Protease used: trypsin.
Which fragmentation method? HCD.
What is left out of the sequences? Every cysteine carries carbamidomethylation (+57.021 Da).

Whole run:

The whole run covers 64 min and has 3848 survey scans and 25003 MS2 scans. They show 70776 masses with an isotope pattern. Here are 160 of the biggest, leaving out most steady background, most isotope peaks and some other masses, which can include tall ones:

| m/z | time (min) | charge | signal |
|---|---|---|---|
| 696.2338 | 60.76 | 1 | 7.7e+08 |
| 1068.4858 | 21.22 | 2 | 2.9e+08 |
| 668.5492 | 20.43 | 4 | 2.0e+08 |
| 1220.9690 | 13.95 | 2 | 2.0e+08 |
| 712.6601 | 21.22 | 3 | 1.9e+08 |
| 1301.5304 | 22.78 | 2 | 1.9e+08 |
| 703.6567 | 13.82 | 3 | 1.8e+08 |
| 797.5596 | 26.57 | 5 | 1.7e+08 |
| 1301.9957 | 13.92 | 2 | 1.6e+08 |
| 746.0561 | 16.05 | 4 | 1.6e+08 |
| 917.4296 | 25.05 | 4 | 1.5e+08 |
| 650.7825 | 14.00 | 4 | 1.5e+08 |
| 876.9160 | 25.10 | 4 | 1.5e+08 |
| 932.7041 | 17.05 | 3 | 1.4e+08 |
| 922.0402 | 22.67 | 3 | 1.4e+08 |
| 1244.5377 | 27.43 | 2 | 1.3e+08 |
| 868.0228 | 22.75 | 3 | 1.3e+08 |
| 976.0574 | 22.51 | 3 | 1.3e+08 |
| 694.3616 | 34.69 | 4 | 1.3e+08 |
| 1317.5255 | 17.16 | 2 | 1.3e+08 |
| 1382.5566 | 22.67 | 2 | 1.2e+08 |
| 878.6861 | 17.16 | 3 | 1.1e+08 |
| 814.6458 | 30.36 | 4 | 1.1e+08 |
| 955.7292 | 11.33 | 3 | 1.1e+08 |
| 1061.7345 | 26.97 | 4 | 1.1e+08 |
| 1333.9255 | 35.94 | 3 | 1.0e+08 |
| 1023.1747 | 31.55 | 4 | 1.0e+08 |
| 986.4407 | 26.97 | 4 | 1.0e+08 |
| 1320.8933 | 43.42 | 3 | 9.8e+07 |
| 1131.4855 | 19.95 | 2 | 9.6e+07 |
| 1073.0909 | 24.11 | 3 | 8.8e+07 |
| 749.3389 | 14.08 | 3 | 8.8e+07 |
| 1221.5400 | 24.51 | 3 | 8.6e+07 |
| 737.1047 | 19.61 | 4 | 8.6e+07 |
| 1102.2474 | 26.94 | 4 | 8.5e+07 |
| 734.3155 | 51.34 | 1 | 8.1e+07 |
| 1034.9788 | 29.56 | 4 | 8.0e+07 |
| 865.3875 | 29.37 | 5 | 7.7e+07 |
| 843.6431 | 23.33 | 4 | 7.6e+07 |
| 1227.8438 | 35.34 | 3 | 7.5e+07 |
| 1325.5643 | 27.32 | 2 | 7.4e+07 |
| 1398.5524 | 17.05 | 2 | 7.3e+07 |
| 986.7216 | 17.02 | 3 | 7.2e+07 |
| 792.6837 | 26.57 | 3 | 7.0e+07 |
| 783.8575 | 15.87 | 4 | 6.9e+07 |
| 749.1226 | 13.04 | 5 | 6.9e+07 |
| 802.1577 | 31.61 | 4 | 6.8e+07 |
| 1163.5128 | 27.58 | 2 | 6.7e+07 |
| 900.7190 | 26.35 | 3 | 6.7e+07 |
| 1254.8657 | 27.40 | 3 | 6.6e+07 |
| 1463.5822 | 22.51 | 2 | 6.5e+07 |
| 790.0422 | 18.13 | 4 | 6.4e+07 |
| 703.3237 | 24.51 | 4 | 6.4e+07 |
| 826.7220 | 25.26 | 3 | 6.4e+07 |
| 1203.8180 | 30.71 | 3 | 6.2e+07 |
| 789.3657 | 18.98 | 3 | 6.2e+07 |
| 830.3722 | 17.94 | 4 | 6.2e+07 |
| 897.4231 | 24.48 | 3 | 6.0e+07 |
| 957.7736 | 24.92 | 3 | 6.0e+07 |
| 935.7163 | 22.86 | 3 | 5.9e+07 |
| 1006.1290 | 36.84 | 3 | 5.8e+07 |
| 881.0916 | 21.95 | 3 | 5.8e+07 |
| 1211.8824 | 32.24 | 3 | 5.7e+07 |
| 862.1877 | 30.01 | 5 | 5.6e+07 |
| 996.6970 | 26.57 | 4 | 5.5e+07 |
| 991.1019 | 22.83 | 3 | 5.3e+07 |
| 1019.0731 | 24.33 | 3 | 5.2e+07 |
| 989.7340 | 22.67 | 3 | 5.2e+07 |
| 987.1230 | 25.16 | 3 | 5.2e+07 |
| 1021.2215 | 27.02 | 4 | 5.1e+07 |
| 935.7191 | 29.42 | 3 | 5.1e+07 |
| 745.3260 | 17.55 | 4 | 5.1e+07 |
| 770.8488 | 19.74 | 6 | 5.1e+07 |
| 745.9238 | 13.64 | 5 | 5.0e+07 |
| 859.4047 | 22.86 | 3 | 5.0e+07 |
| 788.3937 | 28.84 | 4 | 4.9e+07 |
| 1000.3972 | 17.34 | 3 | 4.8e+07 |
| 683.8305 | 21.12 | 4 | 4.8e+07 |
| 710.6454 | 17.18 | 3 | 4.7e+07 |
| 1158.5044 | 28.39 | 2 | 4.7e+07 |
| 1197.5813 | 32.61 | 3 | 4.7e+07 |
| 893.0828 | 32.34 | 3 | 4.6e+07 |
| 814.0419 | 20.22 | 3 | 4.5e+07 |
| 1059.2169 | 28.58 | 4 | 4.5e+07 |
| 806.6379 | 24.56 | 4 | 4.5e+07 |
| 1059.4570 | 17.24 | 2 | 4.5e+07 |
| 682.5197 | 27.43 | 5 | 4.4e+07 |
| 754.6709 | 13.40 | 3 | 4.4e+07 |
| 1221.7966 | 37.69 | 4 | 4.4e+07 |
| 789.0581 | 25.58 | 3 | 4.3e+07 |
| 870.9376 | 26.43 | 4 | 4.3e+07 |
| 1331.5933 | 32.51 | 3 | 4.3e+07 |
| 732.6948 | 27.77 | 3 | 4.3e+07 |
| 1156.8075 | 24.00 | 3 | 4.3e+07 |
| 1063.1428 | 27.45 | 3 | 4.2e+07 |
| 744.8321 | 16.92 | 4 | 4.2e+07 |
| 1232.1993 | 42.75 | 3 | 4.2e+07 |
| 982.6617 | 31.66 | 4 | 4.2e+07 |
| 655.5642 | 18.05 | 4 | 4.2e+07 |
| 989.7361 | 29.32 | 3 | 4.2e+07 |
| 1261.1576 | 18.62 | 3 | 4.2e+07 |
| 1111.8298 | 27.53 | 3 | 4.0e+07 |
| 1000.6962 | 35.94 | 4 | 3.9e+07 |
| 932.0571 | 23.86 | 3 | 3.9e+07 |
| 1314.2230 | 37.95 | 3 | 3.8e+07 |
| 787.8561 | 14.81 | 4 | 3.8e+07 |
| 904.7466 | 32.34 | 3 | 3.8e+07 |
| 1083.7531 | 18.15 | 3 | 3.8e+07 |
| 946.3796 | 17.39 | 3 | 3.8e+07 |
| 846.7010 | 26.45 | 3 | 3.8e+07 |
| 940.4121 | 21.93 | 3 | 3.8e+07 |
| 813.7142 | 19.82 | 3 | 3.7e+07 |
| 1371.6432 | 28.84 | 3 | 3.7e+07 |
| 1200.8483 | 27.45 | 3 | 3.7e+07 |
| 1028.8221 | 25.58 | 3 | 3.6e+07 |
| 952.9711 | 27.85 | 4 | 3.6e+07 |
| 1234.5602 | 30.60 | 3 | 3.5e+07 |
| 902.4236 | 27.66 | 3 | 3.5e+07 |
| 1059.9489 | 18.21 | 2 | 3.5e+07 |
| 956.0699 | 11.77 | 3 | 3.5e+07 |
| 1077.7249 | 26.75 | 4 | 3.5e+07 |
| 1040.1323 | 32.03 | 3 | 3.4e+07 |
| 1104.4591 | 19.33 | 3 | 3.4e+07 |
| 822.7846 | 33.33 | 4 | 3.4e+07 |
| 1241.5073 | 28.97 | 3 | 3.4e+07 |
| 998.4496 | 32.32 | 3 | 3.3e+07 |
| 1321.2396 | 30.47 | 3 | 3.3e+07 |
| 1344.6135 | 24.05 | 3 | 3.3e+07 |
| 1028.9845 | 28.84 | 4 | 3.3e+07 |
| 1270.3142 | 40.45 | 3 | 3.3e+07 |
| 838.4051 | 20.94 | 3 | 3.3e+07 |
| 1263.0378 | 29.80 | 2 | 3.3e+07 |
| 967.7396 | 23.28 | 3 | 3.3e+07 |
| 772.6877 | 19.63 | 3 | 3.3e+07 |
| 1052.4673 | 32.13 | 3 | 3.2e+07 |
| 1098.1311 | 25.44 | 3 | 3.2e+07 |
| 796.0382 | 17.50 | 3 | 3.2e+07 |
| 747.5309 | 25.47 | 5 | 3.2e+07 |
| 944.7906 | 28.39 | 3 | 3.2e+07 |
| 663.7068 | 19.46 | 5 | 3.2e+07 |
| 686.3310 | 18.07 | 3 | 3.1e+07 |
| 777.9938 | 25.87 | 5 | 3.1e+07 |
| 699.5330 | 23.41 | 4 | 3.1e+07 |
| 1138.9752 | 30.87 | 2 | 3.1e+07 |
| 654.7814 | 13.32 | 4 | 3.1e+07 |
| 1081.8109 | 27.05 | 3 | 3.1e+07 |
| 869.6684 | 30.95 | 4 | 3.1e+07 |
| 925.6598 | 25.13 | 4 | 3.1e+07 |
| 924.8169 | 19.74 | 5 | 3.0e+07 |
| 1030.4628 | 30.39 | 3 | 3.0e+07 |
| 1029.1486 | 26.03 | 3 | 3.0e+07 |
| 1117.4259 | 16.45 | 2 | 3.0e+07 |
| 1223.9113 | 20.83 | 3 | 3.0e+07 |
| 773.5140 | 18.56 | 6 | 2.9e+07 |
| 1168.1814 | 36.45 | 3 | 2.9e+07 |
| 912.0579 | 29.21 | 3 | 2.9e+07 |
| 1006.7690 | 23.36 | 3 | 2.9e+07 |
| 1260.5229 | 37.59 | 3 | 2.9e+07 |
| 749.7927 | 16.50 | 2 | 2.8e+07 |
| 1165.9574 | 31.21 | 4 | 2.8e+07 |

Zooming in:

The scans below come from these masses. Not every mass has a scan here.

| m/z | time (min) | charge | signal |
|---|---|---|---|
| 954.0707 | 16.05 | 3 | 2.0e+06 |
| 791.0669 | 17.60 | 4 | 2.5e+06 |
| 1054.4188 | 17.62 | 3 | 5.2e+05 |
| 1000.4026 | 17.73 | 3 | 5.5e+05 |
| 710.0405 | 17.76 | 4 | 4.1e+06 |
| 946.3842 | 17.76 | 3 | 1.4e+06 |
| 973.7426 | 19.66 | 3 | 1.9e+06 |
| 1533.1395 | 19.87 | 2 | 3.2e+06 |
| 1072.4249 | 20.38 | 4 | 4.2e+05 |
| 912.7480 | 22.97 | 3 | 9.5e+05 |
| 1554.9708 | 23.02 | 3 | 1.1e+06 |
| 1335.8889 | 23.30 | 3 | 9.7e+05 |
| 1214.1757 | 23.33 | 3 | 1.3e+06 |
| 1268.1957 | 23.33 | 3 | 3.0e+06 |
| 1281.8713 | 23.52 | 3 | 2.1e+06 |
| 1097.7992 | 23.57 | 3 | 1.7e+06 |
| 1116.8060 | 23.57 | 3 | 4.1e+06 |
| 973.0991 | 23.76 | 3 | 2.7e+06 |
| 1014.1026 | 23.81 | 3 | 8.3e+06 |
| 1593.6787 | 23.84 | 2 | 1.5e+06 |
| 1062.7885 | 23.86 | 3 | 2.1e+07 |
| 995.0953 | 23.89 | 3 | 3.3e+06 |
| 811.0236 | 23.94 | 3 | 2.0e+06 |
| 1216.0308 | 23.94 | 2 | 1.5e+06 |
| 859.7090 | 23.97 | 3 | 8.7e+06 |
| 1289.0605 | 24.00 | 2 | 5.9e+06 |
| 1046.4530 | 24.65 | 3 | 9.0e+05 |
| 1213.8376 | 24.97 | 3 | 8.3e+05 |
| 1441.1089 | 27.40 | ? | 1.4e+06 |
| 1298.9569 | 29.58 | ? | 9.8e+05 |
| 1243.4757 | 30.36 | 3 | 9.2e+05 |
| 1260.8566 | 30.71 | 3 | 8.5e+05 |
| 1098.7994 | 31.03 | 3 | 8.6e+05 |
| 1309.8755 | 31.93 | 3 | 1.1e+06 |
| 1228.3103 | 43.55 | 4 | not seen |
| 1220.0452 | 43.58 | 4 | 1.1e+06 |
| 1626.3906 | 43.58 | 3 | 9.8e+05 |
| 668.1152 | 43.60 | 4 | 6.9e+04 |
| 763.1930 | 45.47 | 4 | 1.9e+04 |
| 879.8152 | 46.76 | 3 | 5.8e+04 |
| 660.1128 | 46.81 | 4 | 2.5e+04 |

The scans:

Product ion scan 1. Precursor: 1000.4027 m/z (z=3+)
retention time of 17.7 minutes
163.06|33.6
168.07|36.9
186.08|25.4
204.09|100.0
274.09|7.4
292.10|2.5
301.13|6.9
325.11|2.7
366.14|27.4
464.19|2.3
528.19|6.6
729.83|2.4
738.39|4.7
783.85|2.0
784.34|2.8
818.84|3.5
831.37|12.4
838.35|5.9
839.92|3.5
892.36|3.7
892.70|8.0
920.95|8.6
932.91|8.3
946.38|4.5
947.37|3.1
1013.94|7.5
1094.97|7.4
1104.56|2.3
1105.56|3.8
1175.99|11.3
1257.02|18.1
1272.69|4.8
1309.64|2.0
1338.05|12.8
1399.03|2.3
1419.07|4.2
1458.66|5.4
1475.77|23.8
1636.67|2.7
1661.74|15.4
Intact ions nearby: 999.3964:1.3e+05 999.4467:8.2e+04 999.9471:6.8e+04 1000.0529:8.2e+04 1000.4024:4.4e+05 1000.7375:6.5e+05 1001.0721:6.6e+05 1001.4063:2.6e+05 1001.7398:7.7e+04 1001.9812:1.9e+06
Sequence: no confident match

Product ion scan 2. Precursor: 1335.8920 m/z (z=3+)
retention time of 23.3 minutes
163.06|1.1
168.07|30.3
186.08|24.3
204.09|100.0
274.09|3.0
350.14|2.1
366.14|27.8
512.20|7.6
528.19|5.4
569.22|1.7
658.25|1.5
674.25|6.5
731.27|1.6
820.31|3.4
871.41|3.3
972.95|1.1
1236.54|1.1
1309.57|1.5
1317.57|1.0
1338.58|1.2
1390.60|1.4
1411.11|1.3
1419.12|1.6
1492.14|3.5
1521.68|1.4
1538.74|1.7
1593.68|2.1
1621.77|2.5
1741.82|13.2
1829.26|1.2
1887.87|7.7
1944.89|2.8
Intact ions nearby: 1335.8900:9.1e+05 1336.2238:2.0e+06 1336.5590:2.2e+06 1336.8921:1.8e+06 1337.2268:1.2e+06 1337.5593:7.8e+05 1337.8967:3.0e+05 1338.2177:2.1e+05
Sequence: no peptide assigned

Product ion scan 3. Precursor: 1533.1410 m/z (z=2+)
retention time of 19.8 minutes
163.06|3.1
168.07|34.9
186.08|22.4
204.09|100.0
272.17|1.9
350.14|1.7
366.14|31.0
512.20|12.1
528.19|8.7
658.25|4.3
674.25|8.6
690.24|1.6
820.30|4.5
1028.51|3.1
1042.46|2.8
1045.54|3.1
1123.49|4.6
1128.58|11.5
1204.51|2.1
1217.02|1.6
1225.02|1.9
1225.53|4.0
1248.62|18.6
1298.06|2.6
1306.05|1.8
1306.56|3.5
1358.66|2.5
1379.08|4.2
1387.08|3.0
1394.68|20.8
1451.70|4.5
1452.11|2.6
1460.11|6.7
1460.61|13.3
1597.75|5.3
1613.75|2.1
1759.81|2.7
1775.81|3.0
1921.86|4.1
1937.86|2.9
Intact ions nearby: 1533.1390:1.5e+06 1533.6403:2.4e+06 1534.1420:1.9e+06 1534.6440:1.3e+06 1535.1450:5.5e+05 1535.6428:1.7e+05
Sequence: no reliable match

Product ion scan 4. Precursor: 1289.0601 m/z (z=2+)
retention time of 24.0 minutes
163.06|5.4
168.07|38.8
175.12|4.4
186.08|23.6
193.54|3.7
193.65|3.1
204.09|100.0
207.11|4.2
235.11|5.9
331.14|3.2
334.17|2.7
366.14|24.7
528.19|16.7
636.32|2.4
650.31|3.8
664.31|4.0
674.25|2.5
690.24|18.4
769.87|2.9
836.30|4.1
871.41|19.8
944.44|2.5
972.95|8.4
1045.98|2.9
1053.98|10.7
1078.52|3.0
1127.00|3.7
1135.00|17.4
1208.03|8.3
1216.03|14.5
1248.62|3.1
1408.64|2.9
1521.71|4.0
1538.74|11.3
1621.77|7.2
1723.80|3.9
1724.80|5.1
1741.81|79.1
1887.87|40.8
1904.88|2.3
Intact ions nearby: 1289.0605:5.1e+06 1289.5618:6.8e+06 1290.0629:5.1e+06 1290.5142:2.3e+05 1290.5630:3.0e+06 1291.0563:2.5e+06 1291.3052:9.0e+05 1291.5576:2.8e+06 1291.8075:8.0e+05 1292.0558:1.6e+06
Sequence: AYVCGIQNSVSAN(+1038.38)R, 90%
Peaks accounted for:
- HexNAc-2H2O oxonium, 168.07
- y1, 175.12
- HexNAc-H2O oxonium, 186.08
- HexNAc oxonium, 204.09
- a2, 207.11
- b2, 235.11
- int. CGI, 331.14
- b3, 334.17
- HexHexNAc oxonium, 366.14
- Hex2HexNAc oxonium, 528.19
- a6, 636.32
- b6, 664.31
- Y0^2, 769.87
- Y1^2, 871.41
- Y1+Fuc^2, 944.44
- Y2^2, 972.95
- Y2+Fuc^2, 1045.98
- Y3^2, 1053.98
- Y4^2, 1135.00
- Y5^2, 1216.03
- Y0, 1538.74
- Y1, 1741.81
- Y1+Fuc, 1887.87

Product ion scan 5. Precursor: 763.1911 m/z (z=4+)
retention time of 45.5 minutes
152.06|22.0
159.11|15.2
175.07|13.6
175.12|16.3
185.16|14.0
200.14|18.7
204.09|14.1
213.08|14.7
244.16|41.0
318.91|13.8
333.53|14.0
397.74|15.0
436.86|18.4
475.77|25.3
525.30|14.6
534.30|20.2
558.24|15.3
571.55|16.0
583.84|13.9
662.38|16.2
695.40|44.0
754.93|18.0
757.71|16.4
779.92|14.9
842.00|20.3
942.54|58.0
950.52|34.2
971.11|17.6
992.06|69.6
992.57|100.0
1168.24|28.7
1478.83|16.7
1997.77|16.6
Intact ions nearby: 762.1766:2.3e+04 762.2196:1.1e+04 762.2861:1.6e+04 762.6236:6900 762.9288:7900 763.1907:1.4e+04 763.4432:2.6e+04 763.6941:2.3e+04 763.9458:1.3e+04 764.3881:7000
Sequence: VAKVEPAVSSVVNSIQVLTSKAAILETAPK, 60%
Peaks accounted for:
- int. SS, 175.07
- int. AK, 200.14
- y2, 244.16
- b8^2, 397.74
- b10-H2O^2, 475.77
- b11-H2O^2, 525.30
- b11^2, 534.30
- b12^2, 583.84
- b7, 695.40
- y16^2, 842.00
- y18^2, 942.54
- b10-H2O, 950.52
- y19^2, 992.06
- y19^2+i, 992.57

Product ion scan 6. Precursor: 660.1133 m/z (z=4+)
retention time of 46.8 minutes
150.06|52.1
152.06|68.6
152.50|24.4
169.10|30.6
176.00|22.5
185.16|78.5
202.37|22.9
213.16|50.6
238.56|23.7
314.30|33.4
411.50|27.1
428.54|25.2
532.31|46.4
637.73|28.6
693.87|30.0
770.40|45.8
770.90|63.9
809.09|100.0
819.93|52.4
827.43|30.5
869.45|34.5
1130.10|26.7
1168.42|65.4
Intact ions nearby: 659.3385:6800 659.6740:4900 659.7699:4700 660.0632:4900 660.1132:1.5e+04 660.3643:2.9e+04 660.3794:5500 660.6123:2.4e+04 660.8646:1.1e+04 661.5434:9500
Sequence: VLPAVGISYVVYENMKQTLGVTQK, 60%
Peaks accounted for:
- int. PA, 169.10
- a2, 185.16
- b2, 213.16
- y5, 532.31
- y13^2, 770.40
- y13^2+i, 770.90
- y22^3, 809.09
- y14^2, 819.93
- y15^2, 869.45

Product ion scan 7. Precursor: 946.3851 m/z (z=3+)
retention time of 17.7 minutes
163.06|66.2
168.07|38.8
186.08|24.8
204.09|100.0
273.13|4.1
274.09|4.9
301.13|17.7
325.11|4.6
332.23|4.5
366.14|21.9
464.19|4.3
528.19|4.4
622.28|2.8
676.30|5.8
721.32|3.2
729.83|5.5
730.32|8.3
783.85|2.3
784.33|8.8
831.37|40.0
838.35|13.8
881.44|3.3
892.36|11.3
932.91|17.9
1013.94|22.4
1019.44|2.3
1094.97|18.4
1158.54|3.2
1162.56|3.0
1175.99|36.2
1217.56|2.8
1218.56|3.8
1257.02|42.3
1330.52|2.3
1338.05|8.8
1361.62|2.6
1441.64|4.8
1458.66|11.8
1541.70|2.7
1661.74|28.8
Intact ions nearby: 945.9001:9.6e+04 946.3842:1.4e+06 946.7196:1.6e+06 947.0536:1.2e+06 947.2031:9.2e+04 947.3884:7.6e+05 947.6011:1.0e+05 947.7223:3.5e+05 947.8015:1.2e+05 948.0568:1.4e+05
Sequence: YHYNGTFEDGKK plus an N-glycan near 1378 Da; its composition is open, 90%
Peaks accounted for:
- HexNAc-2H2O oxonium, 168.07
- HexNAc-H2O oxonium, 186.08
- HexNAc oxonium, 204.09
- a2, 273.13
- b2, 301.13
- y3, 332.23
- HexHexNAc oxonium, 366.14
- b3, 464.19
- Hex2HexNAc oxonium, 528.19
- Y2^3, 622.28
- Y3^3, 676.30
- Y0^2, 729.83
- Y4^3, 730.32
- Y5^3, 784.33
- Y1^2, 831.37
- y8, 881.44
- Y2^2, 932.91
- Y3^2, 1013.94
- Y4^2, 1094.97
- y10, 1158.54
- Y5^2, 1175.99
- Y0, 1458.66
- Y1, 1661.74

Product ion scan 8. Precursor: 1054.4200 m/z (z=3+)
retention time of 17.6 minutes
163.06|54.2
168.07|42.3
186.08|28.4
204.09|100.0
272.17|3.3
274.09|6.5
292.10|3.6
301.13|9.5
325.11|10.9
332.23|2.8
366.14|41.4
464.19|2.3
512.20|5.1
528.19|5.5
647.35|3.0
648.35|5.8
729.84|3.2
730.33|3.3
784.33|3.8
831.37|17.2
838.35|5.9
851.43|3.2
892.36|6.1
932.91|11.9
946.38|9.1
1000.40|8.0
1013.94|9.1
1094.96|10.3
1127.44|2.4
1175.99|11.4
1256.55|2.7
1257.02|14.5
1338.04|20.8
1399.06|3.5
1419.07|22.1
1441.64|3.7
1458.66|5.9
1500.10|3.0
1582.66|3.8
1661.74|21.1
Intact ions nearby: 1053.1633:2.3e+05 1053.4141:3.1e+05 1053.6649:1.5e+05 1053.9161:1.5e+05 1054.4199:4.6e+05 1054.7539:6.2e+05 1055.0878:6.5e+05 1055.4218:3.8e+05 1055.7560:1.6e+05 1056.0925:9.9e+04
Sequence: YHYNGTFEDGKK plus an N-glycan near 1703 Da; its composition is open, 90%
Peaks accounted for:
- HexNAc-2H2O oxonium, 168.07
- HexNAc-H2O oxonium, 186.08
- HexNAc oxonium, 204.09
- b2, 301.13
- y3, 332.23
- HexHexNAc oxonium, 366.14
- b3, 464.19
- Hex2HexNAc oxonium, 528.19
- Y0^2, 729.84
- Y4^3, 730.33
- Y5^3, 784.33
- Y1^2, 831.37
- Y2^2, 932.91
- Y3^2, 1013.94
- Y4^2, 1094.96
- b9, 1127.44
- Y5^2, 1175.99
- Y0, 1458.66
- Y1, 1661.74

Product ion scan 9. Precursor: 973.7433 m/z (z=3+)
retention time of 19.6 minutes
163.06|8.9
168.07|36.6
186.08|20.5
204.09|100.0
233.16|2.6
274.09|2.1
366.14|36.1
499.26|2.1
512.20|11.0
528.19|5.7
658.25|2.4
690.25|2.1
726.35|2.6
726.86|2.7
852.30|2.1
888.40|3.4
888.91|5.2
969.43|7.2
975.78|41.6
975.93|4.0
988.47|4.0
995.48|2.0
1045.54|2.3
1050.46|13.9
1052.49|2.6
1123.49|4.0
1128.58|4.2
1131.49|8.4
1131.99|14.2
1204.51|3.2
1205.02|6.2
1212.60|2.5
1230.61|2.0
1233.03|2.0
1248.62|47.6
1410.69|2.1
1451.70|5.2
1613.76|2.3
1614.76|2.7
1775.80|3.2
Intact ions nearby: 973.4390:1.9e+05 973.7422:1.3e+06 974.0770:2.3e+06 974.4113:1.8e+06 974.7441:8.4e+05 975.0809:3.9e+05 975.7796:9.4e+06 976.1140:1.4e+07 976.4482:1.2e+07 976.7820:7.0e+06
Sequence: unidentified

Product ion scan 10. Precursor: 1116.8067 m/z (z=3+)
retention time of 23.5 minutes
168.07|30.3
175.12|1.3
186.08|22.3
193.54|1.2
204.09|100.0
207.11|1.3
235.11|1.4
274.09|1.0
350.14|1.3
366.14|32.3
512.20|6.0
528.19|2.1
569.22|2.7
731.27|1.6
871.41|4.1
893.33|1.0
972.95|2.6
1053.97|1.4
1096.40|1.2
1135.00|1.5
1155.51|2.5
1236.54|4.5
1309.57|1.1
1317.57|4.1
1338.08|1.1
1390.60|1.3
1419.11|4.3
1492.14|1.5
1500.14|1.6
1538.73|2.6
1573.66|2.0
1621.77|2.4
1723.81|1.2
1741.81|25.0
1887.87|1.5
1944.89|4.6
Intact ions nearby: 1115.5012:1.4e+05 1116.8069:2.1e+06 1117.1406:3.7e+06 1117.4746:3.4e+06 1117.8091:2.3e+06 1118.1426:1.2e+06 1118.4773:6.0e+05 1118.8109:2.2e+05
Sequence: none found

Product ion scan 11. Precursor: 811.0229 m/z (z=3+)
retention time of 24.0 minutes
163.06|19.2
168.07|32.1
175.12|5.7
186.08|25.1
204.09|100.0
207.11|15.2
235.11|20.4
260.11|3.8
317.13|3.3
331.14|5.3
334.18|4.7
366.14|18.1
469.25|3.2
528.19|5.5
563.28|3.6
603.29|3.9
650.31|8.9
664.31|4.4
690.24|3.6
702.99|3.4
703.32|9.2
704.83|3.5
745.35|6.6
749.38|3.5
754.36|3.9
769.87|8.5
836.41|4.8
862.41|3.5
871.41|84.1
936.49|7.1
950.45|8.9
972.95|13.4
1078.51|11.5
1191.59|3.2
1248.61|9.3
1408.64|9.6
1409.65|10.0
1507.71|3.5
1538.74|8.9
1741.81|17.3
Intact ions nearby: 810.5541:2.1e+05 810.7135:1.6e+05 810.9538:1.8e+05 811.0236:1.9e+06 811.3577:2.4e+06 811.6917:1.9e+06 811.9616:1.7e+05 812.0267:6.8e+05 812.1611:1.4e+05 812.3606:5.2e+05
Sequence: AYVCGIQNSVSAN(+892.32)R, 90%
Peaks accounted for:
- HexNAc-2H2O oxonium, 168.07
- y1, 175.12
- HexNAc-H2O oxonium, 186.08
- HexNAc oxonium, 204.09
- a2, 207.11
- b2, 235.11
- int. VC, 260.11
- int. VCG, 317.13
- int. CGI, 331.14
- b3, 334.18
- HexHexNAc oxonium, 366.14
- Hex2HexNAc oxonium, 528.19
- y11^2, 603.29
- b6, 664.31
- Y3^3, 702.99
- Y0^2, 769.87
- Y1^2, 871.41
- Y2^2, 972.95
- Y0, 1538.74
- Y1, 1741.81

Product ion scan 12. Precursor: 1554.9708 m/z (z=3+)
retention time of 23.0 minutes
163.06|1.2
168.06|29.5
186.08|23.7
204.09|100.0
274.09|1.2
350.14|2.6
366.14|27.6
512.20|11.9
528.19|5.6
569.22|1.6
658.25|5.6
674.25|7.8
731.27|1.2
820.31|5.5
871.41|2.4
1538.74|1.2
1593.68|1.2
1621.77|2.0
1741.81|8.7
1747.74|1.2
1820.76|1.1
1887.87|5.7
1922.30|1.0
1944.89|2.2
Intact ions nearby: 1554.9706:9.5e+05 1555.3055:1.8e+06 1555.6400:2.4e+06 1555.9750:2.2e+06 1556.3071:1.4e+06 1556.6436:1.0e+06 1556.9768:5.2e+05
Sequence: none found

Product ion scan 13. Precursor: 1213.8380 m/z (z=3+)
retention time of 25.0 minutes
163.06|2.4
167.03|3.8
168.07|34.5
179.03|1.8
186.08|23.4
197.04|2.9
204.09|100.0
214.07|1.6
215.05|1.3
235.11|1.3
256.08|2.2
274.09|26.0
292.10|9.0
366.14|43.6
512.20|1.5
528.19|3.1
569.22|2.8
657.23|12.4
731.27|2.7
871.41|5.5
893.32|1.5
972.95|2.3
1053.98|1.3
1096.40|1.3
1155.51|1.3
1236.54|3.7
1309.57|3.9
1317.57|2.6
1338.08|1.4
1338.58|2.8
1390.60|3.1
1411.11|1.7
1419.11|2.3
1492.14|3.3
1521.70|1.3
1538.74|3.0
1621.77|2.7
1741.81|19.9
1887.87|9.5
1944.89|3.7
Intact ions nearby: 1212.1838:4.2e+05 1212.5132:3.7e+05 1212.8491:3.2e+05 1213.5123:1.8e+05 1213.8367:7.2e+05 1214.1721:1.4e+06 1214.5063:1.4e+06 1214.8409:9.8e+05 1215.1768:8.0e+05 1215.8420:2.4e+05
Sequence: unassigned

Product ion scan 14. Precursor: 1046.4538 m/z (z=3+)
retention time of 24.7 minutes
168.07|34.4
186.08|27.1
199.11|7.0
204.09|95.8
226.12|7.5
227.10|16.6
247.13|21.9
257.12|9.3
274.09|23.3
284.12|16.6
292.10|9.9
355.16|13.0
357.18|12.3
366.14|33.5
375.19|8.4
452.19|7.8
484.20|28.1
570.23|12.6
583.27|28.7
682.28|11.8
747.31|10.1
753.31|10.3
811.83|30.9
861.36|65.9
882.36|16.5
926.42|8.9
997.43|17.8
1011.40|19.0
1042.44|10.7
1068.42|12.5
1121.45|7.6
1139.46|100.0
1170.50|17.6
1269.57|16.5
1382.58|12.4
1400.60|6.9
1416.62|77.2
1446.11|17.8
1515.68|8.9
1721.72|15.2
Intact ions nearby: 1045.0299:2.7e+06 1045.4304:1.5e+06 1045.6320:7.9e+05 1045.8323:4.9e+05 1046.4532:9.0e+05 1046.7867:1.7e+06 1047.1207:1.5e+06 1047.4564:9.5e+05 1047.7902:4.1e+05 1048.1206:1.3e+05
Sequence: GAHGETEAEEGAPEGAEVPQGGEETSGAQQVE, 90%
Peaks accounted for:
- int. PE-CO, 199.11
- int. PQ, 226.12
- int. PE, 227.10
- y2, 247.13
- int. QQ, 257.12
- int. PEG, 284.12
- int. EGAP, 355.16
- y3-H2O, 357.18
- y3, 375.19
- b5, 452.19
- int. PEGAE, 484.20
- b12^2, 570.23
- int. PEGAEV, 583.27
- b7, 682.28
- b16^2, 747.31
- b8, 753.31
- b17^2, 811.83
- b18^2, 861.36
- b9, 882.36
- b10, 1011.40
- b11, 1068.42
- b12-H2O, 1121.45
- b12, 1139.46
- y14, 1416.62
- b30^2, 1446.11
- y15, 1515.68
- b18, 1721.72

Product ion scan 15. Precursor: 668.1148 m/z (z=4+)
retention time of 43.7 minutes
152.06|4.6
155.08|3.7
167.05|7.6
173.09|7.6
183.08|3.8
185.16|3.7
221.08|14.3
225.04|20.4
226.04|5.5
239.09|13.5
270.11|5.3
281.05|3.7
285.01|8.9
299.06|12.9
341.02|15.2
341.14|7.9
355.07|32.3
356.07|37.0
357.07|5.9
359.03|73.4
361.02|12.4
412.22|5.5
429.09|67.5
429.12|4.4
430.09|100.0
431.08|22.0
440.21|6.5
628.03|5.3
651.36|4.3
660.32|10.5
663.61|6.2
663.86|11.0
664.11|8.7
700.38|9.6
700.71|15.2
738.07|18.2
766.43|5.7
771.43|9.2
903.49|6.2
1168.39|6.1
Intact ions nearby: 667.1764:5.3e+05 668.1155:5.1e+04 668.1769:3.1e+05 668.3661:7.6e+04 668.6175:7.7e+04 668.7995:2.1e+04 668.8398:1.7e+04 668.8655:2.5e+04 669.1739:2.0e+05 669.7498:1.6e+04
Sequence: EASAVLFTITKTVEYLHAQGVVHR, 60%
Peaks accounted for:
- a2, 173.09
- b2-H2O, 183.08
- b3-H2O, 270.11
- b4-H2O, 341.14
- b5-H2O, 440.21
- y17^3, 651.36
- prec-H2O^4, 663.61
- prec-NH3^4, 663.86
- prec-NH3^4+i, 664.11
- y18^3, 700.38
- y18^3+i, 700.71
- y19^3, 738.07
- y7, 766.43
- y8, 903.49

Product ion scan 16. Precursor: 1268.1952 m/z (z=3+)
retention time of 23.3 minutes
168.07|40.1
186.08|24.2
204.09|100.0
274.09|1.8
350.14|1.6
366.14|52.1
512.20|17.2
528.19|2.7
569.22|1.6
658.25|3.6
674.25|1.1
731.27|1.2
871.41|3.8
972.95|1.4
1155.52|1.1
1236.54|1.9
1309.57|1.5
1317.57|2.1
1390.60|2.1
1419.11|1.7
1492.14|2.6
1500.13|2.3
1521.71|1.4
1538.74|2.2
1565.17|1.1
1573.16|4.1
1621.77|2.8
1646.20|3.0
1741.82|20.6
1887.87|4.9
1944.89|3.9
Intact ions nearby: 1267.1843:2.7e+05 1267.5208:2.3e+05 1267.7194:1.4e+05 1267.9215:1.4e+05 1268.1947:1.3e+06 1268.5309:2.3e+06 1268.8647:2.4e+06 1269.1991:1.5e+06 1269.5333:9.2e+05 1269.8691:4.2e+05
Sequence: no peptide assigned

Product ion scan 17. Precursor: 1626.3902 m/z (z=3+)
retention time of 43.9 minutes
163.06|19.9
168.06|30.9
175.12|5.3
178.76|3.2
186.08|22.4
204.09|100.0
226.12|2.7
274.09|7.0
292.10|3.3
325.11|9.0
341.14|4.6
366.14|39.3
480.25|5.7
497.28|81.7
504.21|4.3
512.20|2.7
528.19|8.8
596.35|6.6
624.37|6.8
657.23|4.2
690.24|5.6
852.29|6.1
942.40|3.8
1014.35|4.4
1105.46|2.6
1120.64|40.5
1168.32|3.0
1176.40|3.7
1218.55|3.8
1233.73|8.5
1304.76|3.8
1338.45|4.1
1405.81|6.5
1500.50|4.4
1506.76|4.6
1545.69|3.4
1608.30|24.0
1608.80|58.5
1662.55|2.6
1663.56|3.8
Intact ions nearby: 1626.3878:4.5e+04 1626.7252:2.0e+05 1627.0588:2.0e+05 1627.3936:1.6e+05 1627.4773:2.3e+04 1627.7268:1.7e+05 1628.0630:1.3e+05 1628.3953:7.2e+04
Sequence: YPQDYQFYIQNFTALPLNTVVPPQR plus an N-glycan near 1865 Da; its composition is open, 90%
Peaks accounted for:
- HexNAc-2H2O oxonium, 168.06
- y1, 175.12
- HexNAc-H2O oxonium, 186.08
- HexNAc oxonium, 204.09
- int. PQ, 226.12
- int. PQD, 341.14
- HexHexNAc oxonium, 366.14
- y4-NH3, 480.25
- y4, 497.28
- b4, 504.21
- Hex2HexNAc oxonium, 528.19
- y5, 596.35
- int. PLNTVV, 624.37
- b7, 942.40
- b8, 1105.46
- y10, 1120.64
- b9, 1218.55
- y11, 1233.73
- y12, 1304.76
- y13, 1405.81
- Y0^2, 1506.76
- Y1^2, 1608.30
- Y1^2+i, 1608.80

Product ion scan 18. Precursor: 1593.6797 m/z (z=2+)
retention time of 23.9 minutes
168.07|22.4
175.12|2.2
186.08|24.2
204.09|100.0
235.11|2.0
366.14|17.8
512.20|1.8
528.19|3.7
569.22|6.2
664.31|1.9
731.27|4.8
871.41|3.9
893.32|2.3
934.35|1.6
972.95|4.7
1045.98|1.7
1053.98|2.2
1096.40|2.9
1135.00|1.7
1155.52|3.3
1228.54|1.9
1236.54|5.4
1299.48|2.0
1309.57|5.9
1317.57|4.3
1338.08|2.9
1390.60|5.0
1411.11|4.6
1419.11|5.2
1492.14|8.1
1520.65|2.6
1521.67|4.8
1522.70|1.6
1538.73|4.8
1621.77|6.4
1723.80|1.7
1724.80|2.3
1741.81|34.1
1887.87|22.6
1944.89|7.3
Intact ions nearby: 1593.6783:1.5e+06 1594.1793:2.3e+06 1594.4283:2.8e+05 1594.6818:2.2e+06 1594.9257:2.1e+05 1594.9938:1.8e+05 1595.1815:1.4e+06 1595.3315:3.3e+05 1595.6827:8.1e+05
Sequence: AYVCGIQNSVSAN(+1647.61)R, 90%
Peaks accounted for:
- HexNAc-2H2O oxonium, 168.07
- y1, 175.12
- HexNAc-H2O oxonium, 186.08
- HexNAc oxonium, 204.09
- b2, 235.11
- HexHexNAc oxonium, 366.14
- HexHexNAcFuc oxonium, 512.20
- Hex2HexNAc oxonium, 528.19
- b6, 664.31
- Y1^2, 871.41
- Y2^2, 972.95
- Y2+Fuc^2, 1045.98
- Y3^2, 1053.98
- Y4^2, 1135.00
- Y0, 1538.73
- Y1, 1741.81
- Y1+Fuc, 1887.87
- Y2, 1944.89

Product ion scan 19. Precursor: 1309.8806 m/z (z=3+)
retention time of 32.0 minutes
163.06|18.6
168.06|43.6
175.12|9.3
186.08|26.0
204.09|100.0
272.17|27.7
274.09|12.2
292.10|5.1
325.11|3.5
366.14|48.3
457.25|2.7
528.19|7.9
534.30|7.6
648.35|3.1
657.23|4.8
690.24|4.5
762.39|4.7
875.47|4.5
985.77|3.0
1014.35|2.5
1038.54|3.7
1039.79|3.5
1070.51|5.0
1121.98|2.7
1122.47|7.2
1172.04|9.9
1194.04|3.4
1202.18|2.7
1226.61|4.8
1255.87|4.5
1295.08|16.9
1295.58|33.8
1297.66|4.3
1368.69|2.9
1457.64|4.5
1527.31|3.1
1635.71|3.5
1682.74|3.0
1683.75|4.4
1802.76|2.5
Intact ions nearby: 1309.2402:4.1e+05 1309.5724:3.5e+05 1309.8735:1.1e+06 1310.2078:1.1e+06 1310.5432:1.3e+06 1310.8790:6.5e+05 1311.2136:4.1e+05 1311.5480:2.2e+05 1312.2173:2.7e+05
Sequence: none found

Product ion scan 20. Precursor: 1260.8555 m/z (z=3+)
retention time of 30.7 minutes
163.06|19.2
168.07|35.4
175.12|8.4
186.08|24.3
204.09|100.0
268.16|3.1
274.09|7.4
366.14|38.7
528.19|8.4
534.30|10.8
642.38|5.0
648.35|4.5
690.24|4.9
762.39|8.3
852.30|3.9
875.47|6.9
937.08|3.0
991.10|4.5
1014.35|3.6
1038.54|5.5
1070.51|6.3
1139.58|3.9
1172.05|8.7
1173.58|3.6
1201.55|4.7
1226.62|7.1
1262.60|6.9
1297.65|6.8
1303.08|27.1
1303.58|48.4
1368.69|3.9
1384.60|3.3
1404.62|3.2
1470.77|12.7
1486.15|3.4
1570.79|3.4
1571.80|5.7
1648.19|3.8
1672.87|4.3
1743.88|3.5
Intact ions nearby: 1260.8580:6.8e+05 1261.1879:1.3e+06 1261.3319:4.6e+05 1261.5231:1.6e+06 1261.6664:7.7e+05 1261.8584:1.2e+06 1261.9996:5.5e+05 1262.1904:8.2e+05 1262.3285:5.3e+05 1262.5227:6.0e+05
Sequence: M(+15.99)DPPCTNTTAASTYLNNPYVR plus an N-glycan near 1378 Da; its composition is open, 90%
Peaks accounted for:
- HexNAc-2H2O oxonium, 168.07
- y1, 175.12
- HexNAc-H2O oxonium, 186.08
- HexNAc oxonium, 204.09
- HexHexNAc oxonium, 366.14
- Hex2HexNAc oxonium, 528.19
- y4, 534.30
- y5, 648.35
- y6, 762.39
- y7, 875.47
- y8, 1038.54
- y19^2, 1070.51
- y9, 1139.58
- Y0^2, 1201.55
- y10, 1226.62
- y11, 1297.65
- Y1^2, 1303.08
- Y1^2+i, 1303.58
- y12, 1368.69
- Y2^2, 1404.62
- y14, 1570.79
- y14+i, 1571.80

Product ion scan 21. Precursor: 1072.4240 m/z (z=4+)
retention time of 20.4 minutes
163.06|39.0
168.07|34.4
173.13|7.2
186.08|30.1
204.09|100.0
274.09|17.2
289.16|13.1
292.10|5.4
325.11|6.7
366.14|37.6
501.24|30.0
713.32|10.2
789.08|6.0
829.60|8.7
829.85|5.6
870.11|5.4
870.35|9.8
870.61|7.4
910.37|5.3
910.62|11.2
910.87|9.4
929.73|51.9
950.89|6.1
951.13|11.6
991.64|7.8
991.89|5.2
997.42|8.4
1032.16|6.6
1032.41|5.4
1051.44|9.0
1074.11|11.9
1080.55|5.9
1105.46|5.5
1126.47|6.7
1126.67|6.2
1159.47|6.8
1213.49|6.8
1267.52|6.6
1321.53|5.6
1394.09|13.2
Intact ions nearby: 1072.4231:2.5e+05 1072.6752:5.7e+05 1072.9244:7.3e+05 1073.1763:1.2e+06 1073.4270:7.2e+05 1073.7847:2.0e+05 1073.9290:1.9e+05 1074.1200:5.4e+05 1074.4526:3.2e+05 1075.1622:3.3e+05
Sequence: no reliable match

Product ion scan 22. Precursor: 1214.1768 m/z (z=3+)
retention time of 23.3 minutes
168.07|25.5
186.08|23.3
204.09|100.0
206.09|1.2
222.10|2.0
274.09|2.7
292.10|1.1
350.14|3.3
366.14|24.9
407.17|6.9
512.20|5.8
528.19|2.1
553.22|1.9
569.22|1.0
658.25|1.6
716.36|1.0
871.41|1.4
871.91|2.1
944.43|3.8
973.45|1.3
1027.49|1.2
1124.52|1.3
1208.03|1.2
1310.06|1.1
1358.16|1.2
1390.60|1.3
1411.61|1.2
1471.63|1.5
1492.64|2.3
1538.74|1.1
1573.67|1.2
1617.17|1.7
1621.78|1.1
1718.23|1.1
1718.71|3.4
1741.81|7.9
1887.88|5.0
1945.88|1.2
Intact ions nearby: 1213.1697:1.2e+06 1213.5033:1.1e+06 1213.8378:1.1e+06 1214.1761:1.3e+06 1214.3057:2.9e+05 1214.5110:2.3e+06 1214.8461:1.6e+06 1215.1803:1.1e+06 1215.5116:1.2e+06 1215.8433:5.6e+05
Sequence: no confident match

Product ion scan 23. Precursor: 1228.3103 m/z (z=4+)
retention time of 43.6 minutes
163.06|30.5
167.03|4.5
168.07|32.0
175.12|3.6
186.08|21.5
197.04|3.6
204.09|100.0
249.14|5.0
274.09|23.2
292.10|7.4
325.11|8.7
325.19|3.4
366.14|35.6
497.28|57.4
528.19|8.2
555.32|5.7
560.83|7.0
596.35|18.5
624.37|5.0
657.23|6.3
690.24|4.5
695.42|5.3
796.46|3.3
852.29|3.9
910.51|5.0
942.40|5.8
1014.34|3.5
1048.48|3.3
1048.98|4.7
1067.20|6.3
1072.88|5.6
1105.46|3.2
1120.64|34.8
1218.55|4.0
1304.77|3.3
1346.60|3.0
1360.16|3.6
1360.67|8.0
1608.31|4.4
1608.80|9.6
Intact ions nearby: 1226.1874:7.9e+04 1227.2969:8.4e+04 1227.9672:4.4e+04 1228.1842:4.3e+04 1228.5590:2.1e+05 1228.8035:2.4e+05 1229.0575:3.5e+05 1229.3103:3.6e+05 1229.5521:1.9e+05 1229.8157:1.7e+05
Sequence: not identified

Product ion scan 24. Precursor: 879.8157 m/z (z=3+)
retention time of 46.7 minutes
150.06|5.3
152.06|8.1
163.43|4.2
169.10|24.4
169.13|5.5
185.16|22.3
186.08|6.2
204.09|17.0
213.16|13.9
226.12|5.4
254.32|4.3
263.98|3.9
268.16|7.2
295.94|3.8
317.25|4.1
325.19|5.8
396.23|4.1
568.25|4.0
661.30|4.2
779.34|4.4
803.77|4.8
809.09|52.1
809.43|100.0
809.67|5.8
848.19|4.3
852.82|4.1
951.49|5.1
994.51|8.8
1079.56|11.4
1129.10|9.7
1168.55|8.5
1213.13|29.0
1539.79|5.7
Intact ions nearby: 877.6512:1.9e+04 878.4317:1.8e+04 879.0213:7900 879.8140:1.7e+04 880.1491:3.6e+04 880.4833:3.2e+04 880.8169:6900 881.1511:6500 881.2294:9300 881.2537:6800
Sequence: VLPAVGISYVVYENMKQTLGVTQK, 60%
Peaks accounted for:
- a2, 185.16
- b2, 213.16
- int. PAV, 268.16
- int. PAVG, 325.19
- y22^3, 809.09
- y22^3+i, 809.43
- y17^2, 994.51
- y19^2, 1079.56
- y20^2, 1129.10
- y22^2, 1213.13
- y13, 1539.79

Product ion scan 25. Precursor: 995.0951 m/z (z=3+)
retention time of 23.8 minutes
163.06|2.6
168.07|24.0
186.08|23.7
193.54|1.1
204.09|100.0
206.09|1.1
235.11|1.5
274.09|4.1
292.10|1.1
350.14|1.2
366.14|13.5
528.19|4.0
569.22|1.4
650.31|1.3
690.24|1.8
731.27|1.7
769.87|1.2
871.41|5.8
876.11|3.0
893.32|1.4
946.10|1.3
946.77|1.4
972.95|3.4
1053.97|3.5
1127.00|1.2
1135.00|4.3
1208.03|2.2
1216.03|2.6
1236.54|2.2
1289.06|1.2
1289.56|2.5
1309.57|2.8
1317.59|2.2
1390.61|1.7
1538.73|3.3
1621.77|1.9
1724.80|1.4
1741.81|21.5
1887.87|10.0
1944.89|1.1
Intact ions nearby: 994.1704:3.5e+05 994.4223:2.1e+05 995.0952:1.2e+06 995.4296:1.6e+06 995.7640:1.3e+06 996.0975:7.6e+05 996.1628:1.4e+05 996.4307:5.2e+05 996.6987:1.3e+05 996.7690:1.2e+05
Sequence: none found

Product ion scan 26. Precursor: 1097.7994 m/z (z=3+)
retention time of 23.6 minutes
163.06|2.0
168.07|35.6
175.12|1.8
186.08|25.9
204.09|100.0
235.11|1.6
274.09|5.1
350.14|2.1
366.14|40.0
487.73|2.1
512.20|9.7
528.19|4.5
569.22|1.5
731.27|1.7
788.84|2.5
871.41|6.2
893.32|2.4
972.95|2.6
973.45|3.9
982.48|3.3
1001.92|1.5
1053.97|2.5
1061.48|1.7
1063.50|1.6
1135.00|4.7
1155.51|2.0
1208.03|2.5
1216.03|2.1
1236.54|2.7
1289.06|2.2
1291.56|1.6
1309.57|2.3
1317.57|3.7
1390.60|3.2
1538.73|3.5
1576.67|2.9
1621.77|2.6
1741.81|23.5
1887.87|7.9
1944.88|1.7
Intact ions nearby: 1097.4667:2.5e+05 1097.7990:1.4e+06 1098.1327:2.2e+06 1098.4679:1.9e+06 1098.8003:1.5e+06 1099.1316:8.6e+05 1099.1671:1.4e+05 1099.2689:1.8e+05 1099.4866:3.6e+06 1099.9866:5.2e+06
Sequence: unassigned

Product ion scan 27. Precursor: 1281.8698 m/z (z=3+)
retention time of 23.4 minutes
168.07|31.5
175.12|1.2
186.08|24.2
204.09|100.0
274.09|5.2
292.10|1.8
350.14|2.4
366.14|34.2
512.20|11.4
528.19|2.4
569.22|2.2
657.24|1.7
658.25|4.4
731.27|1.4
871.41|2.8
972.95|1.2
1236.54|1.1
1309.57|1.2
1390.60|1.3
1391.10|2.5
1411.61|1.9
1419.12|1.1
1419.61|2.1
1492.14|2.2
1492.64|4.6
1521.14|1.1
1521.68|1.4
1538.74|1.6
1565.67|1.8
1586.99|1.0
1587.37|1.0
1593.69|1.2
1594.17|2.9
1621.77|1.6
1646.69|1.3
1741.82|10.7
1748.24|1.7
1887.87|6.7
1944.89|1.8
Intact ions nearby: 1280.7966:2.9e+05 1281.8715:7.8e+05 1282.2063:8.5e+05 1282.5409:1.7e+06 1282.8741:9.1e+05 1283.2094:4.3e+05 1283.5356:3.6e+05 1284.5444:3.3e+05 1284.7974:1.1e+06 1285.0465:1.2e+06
Sequence: none found

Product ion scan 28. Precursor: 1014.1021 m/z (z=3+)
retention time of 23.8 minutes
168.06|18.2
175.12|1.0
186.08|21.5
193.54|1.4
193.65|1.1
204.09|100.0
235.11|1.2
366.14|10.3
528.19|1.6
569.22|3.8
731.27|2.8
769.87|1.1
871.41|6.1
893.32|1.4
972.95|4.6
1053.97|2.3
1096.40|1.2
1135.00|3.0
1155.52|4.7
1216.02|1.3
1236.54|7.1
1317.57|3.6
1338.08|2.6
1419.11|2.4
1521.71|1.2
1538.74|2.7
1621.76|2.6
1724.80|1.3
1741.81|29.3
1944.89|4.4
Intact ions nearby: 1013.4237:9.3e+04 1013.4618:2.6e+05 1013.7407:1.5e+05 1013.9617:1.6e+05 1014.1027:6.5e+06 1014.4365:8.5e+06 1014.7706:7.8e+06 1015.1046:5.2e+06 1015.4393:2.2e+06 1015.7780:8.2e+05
Sequence: no confident match

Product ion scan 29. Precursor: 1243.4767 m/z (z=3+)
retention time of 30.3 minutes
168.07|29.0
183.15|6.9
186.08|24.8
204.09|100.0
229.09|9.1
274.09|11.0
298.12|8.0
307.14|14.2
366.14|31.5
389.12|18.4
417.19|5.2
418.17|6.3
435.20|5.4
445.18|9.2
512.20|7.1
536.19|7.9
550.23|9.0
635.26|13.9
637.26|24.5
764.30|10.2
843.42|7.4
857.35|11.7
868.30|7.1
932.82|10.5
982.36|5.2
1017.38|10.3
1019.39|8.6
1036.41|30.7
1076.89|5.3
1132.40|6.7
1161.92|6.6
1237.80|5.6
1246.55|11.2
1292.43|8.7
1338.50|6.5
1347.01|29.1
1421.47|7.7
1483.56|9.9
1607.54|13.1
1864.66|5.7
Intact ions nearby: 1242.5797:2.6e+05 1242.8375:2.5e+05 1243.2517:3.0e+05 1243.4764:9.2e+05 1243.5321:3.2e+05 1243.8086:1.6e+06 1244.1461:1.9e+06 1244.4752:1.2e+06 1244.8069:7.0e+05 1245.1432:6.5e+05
Sequence: NNCFVESGQPICGNGMVEQGEECDCGYSDQCK, 99%
Peaks accounted for:
- b2, 229.09
- y2, 307.14
- b3, 389.12
- y3-H2O, 417.19
- y3-NH3, 418.17
- y3, 435.20
- int. ICGN, 445.18
- b4, 536.19
- y4, 550.23
- b5, 635.26
- y5, 637.26
- b6, 764.30
- y7, 857.35
- y14^2, 868.30
- y15^2, 932.82
- y16^2, 982.36
- y8, 1017.38
- b9-NH3, 1019.39
- b9, 1036.41
- y9, 1132.40
- y20^2, 1161.92
- prec-NH3^3, 1237.80
- b11, 1246.55
- y10, 1292.43
- y23-NH3^2, 1338.50
- y23^2, 1347.01
- y11, 1421.47
- y13, 1607.54

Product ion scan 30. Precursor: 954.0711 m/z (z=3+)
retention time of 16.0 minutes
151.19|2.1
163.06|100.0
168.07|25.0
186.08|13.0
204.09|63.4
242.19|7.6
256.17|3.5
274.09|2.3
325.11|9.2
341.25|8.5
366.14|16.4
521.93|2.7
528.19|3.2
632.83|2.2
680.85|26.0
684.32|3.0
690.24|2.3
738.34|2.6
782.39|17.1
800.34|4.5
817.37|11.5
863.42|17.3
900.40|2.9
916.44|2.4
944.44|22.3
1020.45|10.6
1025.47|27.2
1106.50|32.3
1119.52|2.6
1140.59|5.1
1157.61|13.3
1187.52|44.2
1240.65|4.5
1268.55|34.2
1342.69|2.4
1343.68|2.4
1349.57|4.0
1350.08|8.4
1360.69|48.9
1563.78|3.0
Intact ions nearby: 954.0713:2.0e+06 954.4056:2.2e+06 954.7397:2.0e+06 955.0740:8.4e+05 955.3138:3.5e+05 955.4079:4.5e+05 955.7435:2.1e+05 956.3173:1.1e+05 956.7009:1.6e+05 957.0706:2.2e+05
Sequence: LKVPESENN(+1702.58)K, 90%
Peaks accounted for:
- HexNAc-2H2O oxonium, 168.07
- HexNAc-H2O oxonium, 186.08
- HexNAc oxonium, 204.09
- b2, 242.19
- b3, 341.25
- HexHexNAc oxonium, 366.14
- Y2^3, 521.93
- Hex2HexNAc oxonium, 528.19
- Y1^2, 680.85
- Y2^2, 782.39
- y7-NH3, 800.34
- y7, 817.37
- Y3^2, 863.42
- y8, 916.44
- Y4^2, 944.44
- Y5^2, 1025.47
- Y0, 1157.61
- Y1, 1360.69
- Y2, 1563.78

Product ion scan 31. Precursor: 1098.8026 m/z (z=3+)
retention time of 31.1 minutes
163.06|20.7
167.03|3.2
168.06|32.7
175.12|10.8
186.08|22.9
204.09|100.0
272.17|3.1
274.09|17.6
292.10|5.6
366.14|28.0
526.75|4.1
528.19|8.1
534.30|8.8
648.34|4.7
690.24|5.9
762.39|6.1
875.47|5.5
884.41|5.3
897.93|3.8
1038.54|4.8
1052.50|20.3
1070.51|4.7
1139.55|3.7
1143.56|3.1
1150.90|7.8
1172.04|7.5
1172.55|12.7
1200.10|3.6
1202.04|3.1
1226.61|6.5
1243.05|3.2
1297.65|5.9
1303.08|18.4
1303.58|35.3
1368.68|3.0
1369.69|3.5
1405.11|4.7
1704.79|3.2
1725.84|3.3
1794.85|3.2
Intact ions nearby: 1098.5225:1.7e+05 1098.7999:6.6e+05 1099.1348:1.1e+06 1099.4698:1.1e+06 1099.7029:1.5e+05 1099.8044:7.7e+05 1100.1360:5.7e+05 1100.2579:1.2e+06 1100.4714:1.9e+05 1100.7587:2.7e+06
Sequence: unidentified

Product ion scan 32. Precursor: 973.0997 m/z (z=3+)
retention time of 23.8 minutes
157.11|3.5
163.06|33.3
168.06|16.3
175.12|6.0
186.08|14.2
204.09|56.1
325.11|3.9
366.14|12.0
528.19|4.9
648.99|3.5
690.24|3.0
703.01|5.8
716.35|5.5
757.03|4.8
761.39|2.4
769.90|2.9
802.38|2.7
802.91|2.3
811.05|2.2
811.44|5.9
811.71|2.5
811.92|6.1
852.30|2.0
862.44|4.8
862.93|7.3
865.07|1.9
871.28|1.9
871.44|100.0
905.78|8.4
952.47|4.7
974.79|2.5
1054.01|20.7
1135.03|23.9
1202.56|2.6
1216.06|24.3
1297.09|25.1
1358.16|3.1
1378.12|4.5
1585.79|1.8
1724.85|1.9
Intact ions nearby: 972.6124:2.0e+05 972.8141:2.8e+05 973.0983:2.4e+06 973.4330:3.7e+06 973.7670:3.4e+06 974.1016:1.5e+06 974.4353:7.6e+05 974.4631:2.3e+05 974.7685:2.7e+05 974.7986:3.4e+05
Sequence: unknown

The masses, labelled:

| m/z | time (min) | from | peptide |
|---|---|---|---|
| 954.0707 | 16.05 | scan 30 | LKVPESENN(+1702.58)K |
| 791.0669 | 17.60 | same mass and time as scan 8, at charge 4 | YHYNGTFEDGKK plus an N-glycan near 1703 Da; its composition is open |
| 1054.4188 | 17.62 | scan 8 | YHYNGTFEDGKK carrying about 1703 Da of N-glycan of unsettled composition |
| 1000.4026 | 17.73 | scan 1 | unknown |
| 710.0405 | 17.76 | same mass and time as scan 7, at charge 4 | YHYNGTFEDGKK with an N-glycan of about 1378 Da, composition not settled |
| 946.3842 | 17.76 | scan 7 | YHYNGTFEDGKK, glycosylated (about 1378 Da of glycan, composition uncertain) |
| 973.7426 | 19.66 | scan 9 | unknown |
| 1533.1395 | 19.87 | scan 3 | unknown |
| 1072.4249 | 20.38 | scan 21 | unknown |
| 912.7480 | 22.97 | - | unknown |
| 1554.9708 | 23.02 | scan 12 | unknown |
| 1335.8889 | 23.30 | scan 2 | unknown |
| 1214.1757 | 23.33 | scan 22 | unknown |
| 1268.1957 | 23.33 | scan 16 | unknown |
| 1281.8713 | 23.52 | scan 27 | unknown |
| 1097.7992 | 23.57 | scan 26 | unknown |
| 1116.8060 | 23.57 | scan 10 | unknown |
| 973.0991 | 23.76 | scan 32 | unknown |
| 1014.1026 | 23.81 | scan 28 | unknown |
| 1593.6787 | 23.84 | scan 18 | AYVCGIQNSVSAN(+1647.61)R |
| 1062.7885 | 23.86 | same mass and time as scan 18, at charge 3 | AYVCGIQNSVSAN(+1647.61)R |
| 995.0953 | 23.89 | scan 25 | unknown |
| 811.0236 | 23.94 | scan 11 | AYVCGIQNSVSAN(+892.32)R |
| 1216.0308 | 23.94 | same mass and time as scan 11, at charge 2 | AYVCGIQNSVSAN(+892.32)R |
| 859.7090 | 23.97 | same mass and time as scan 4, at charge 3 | AYVCGIQNSVSAN(+1038.38)R |
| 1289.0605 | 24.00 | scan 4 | AYVCGIQNSVSAN(+1038.38)R |
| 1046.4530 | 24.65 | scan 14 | GAHGETEAEEGAPEGAEVPQGGEETSGAQQVE |
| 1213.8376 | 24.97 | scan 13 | unknown |
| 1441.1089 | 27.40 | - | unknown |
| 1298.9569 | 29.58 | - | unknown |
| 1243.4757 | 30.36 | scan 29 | NNCFVESGQPICGNGMVEQGEECDCGYSDQCK |
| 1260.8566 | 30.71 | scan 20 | M(+15.99)DPPCTNTTAASTYLNNPYVR, glycosylated (about 1378 Da of glycan, composition uncertain) |
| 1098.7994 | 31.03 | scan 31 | unknown |
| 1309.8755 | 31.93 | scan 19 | unknown |
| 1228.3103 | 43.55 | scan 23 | unknown |
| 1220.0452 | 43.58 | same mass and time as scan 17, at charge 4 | YPQDYQFYIQNFTALPLNTVVPPQR, glycosylated (about 1865 Da of glycan, composition uncertain) |
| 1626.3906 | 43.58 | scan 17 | YPQDYQFYIQNFTALPLNTVVPPQR, glycosylated (about 1865 Da of glycan, composition uncertain) |
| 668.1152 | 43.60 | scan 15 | EASAVLFTITKTVEYLHAQGVVHR (uncertain) |
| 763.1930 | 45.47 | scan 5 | VAKVEPAVSSVVNSIQVLTSKAAILETAPK (uncertain) |
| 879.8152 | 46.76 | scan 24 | VLPAVGISYVVYENMKQTLGVTQK (uncertain) |
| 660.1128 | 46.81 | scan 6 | VLPAVGISYVVYENMKQTLGVTQK (uncertain) |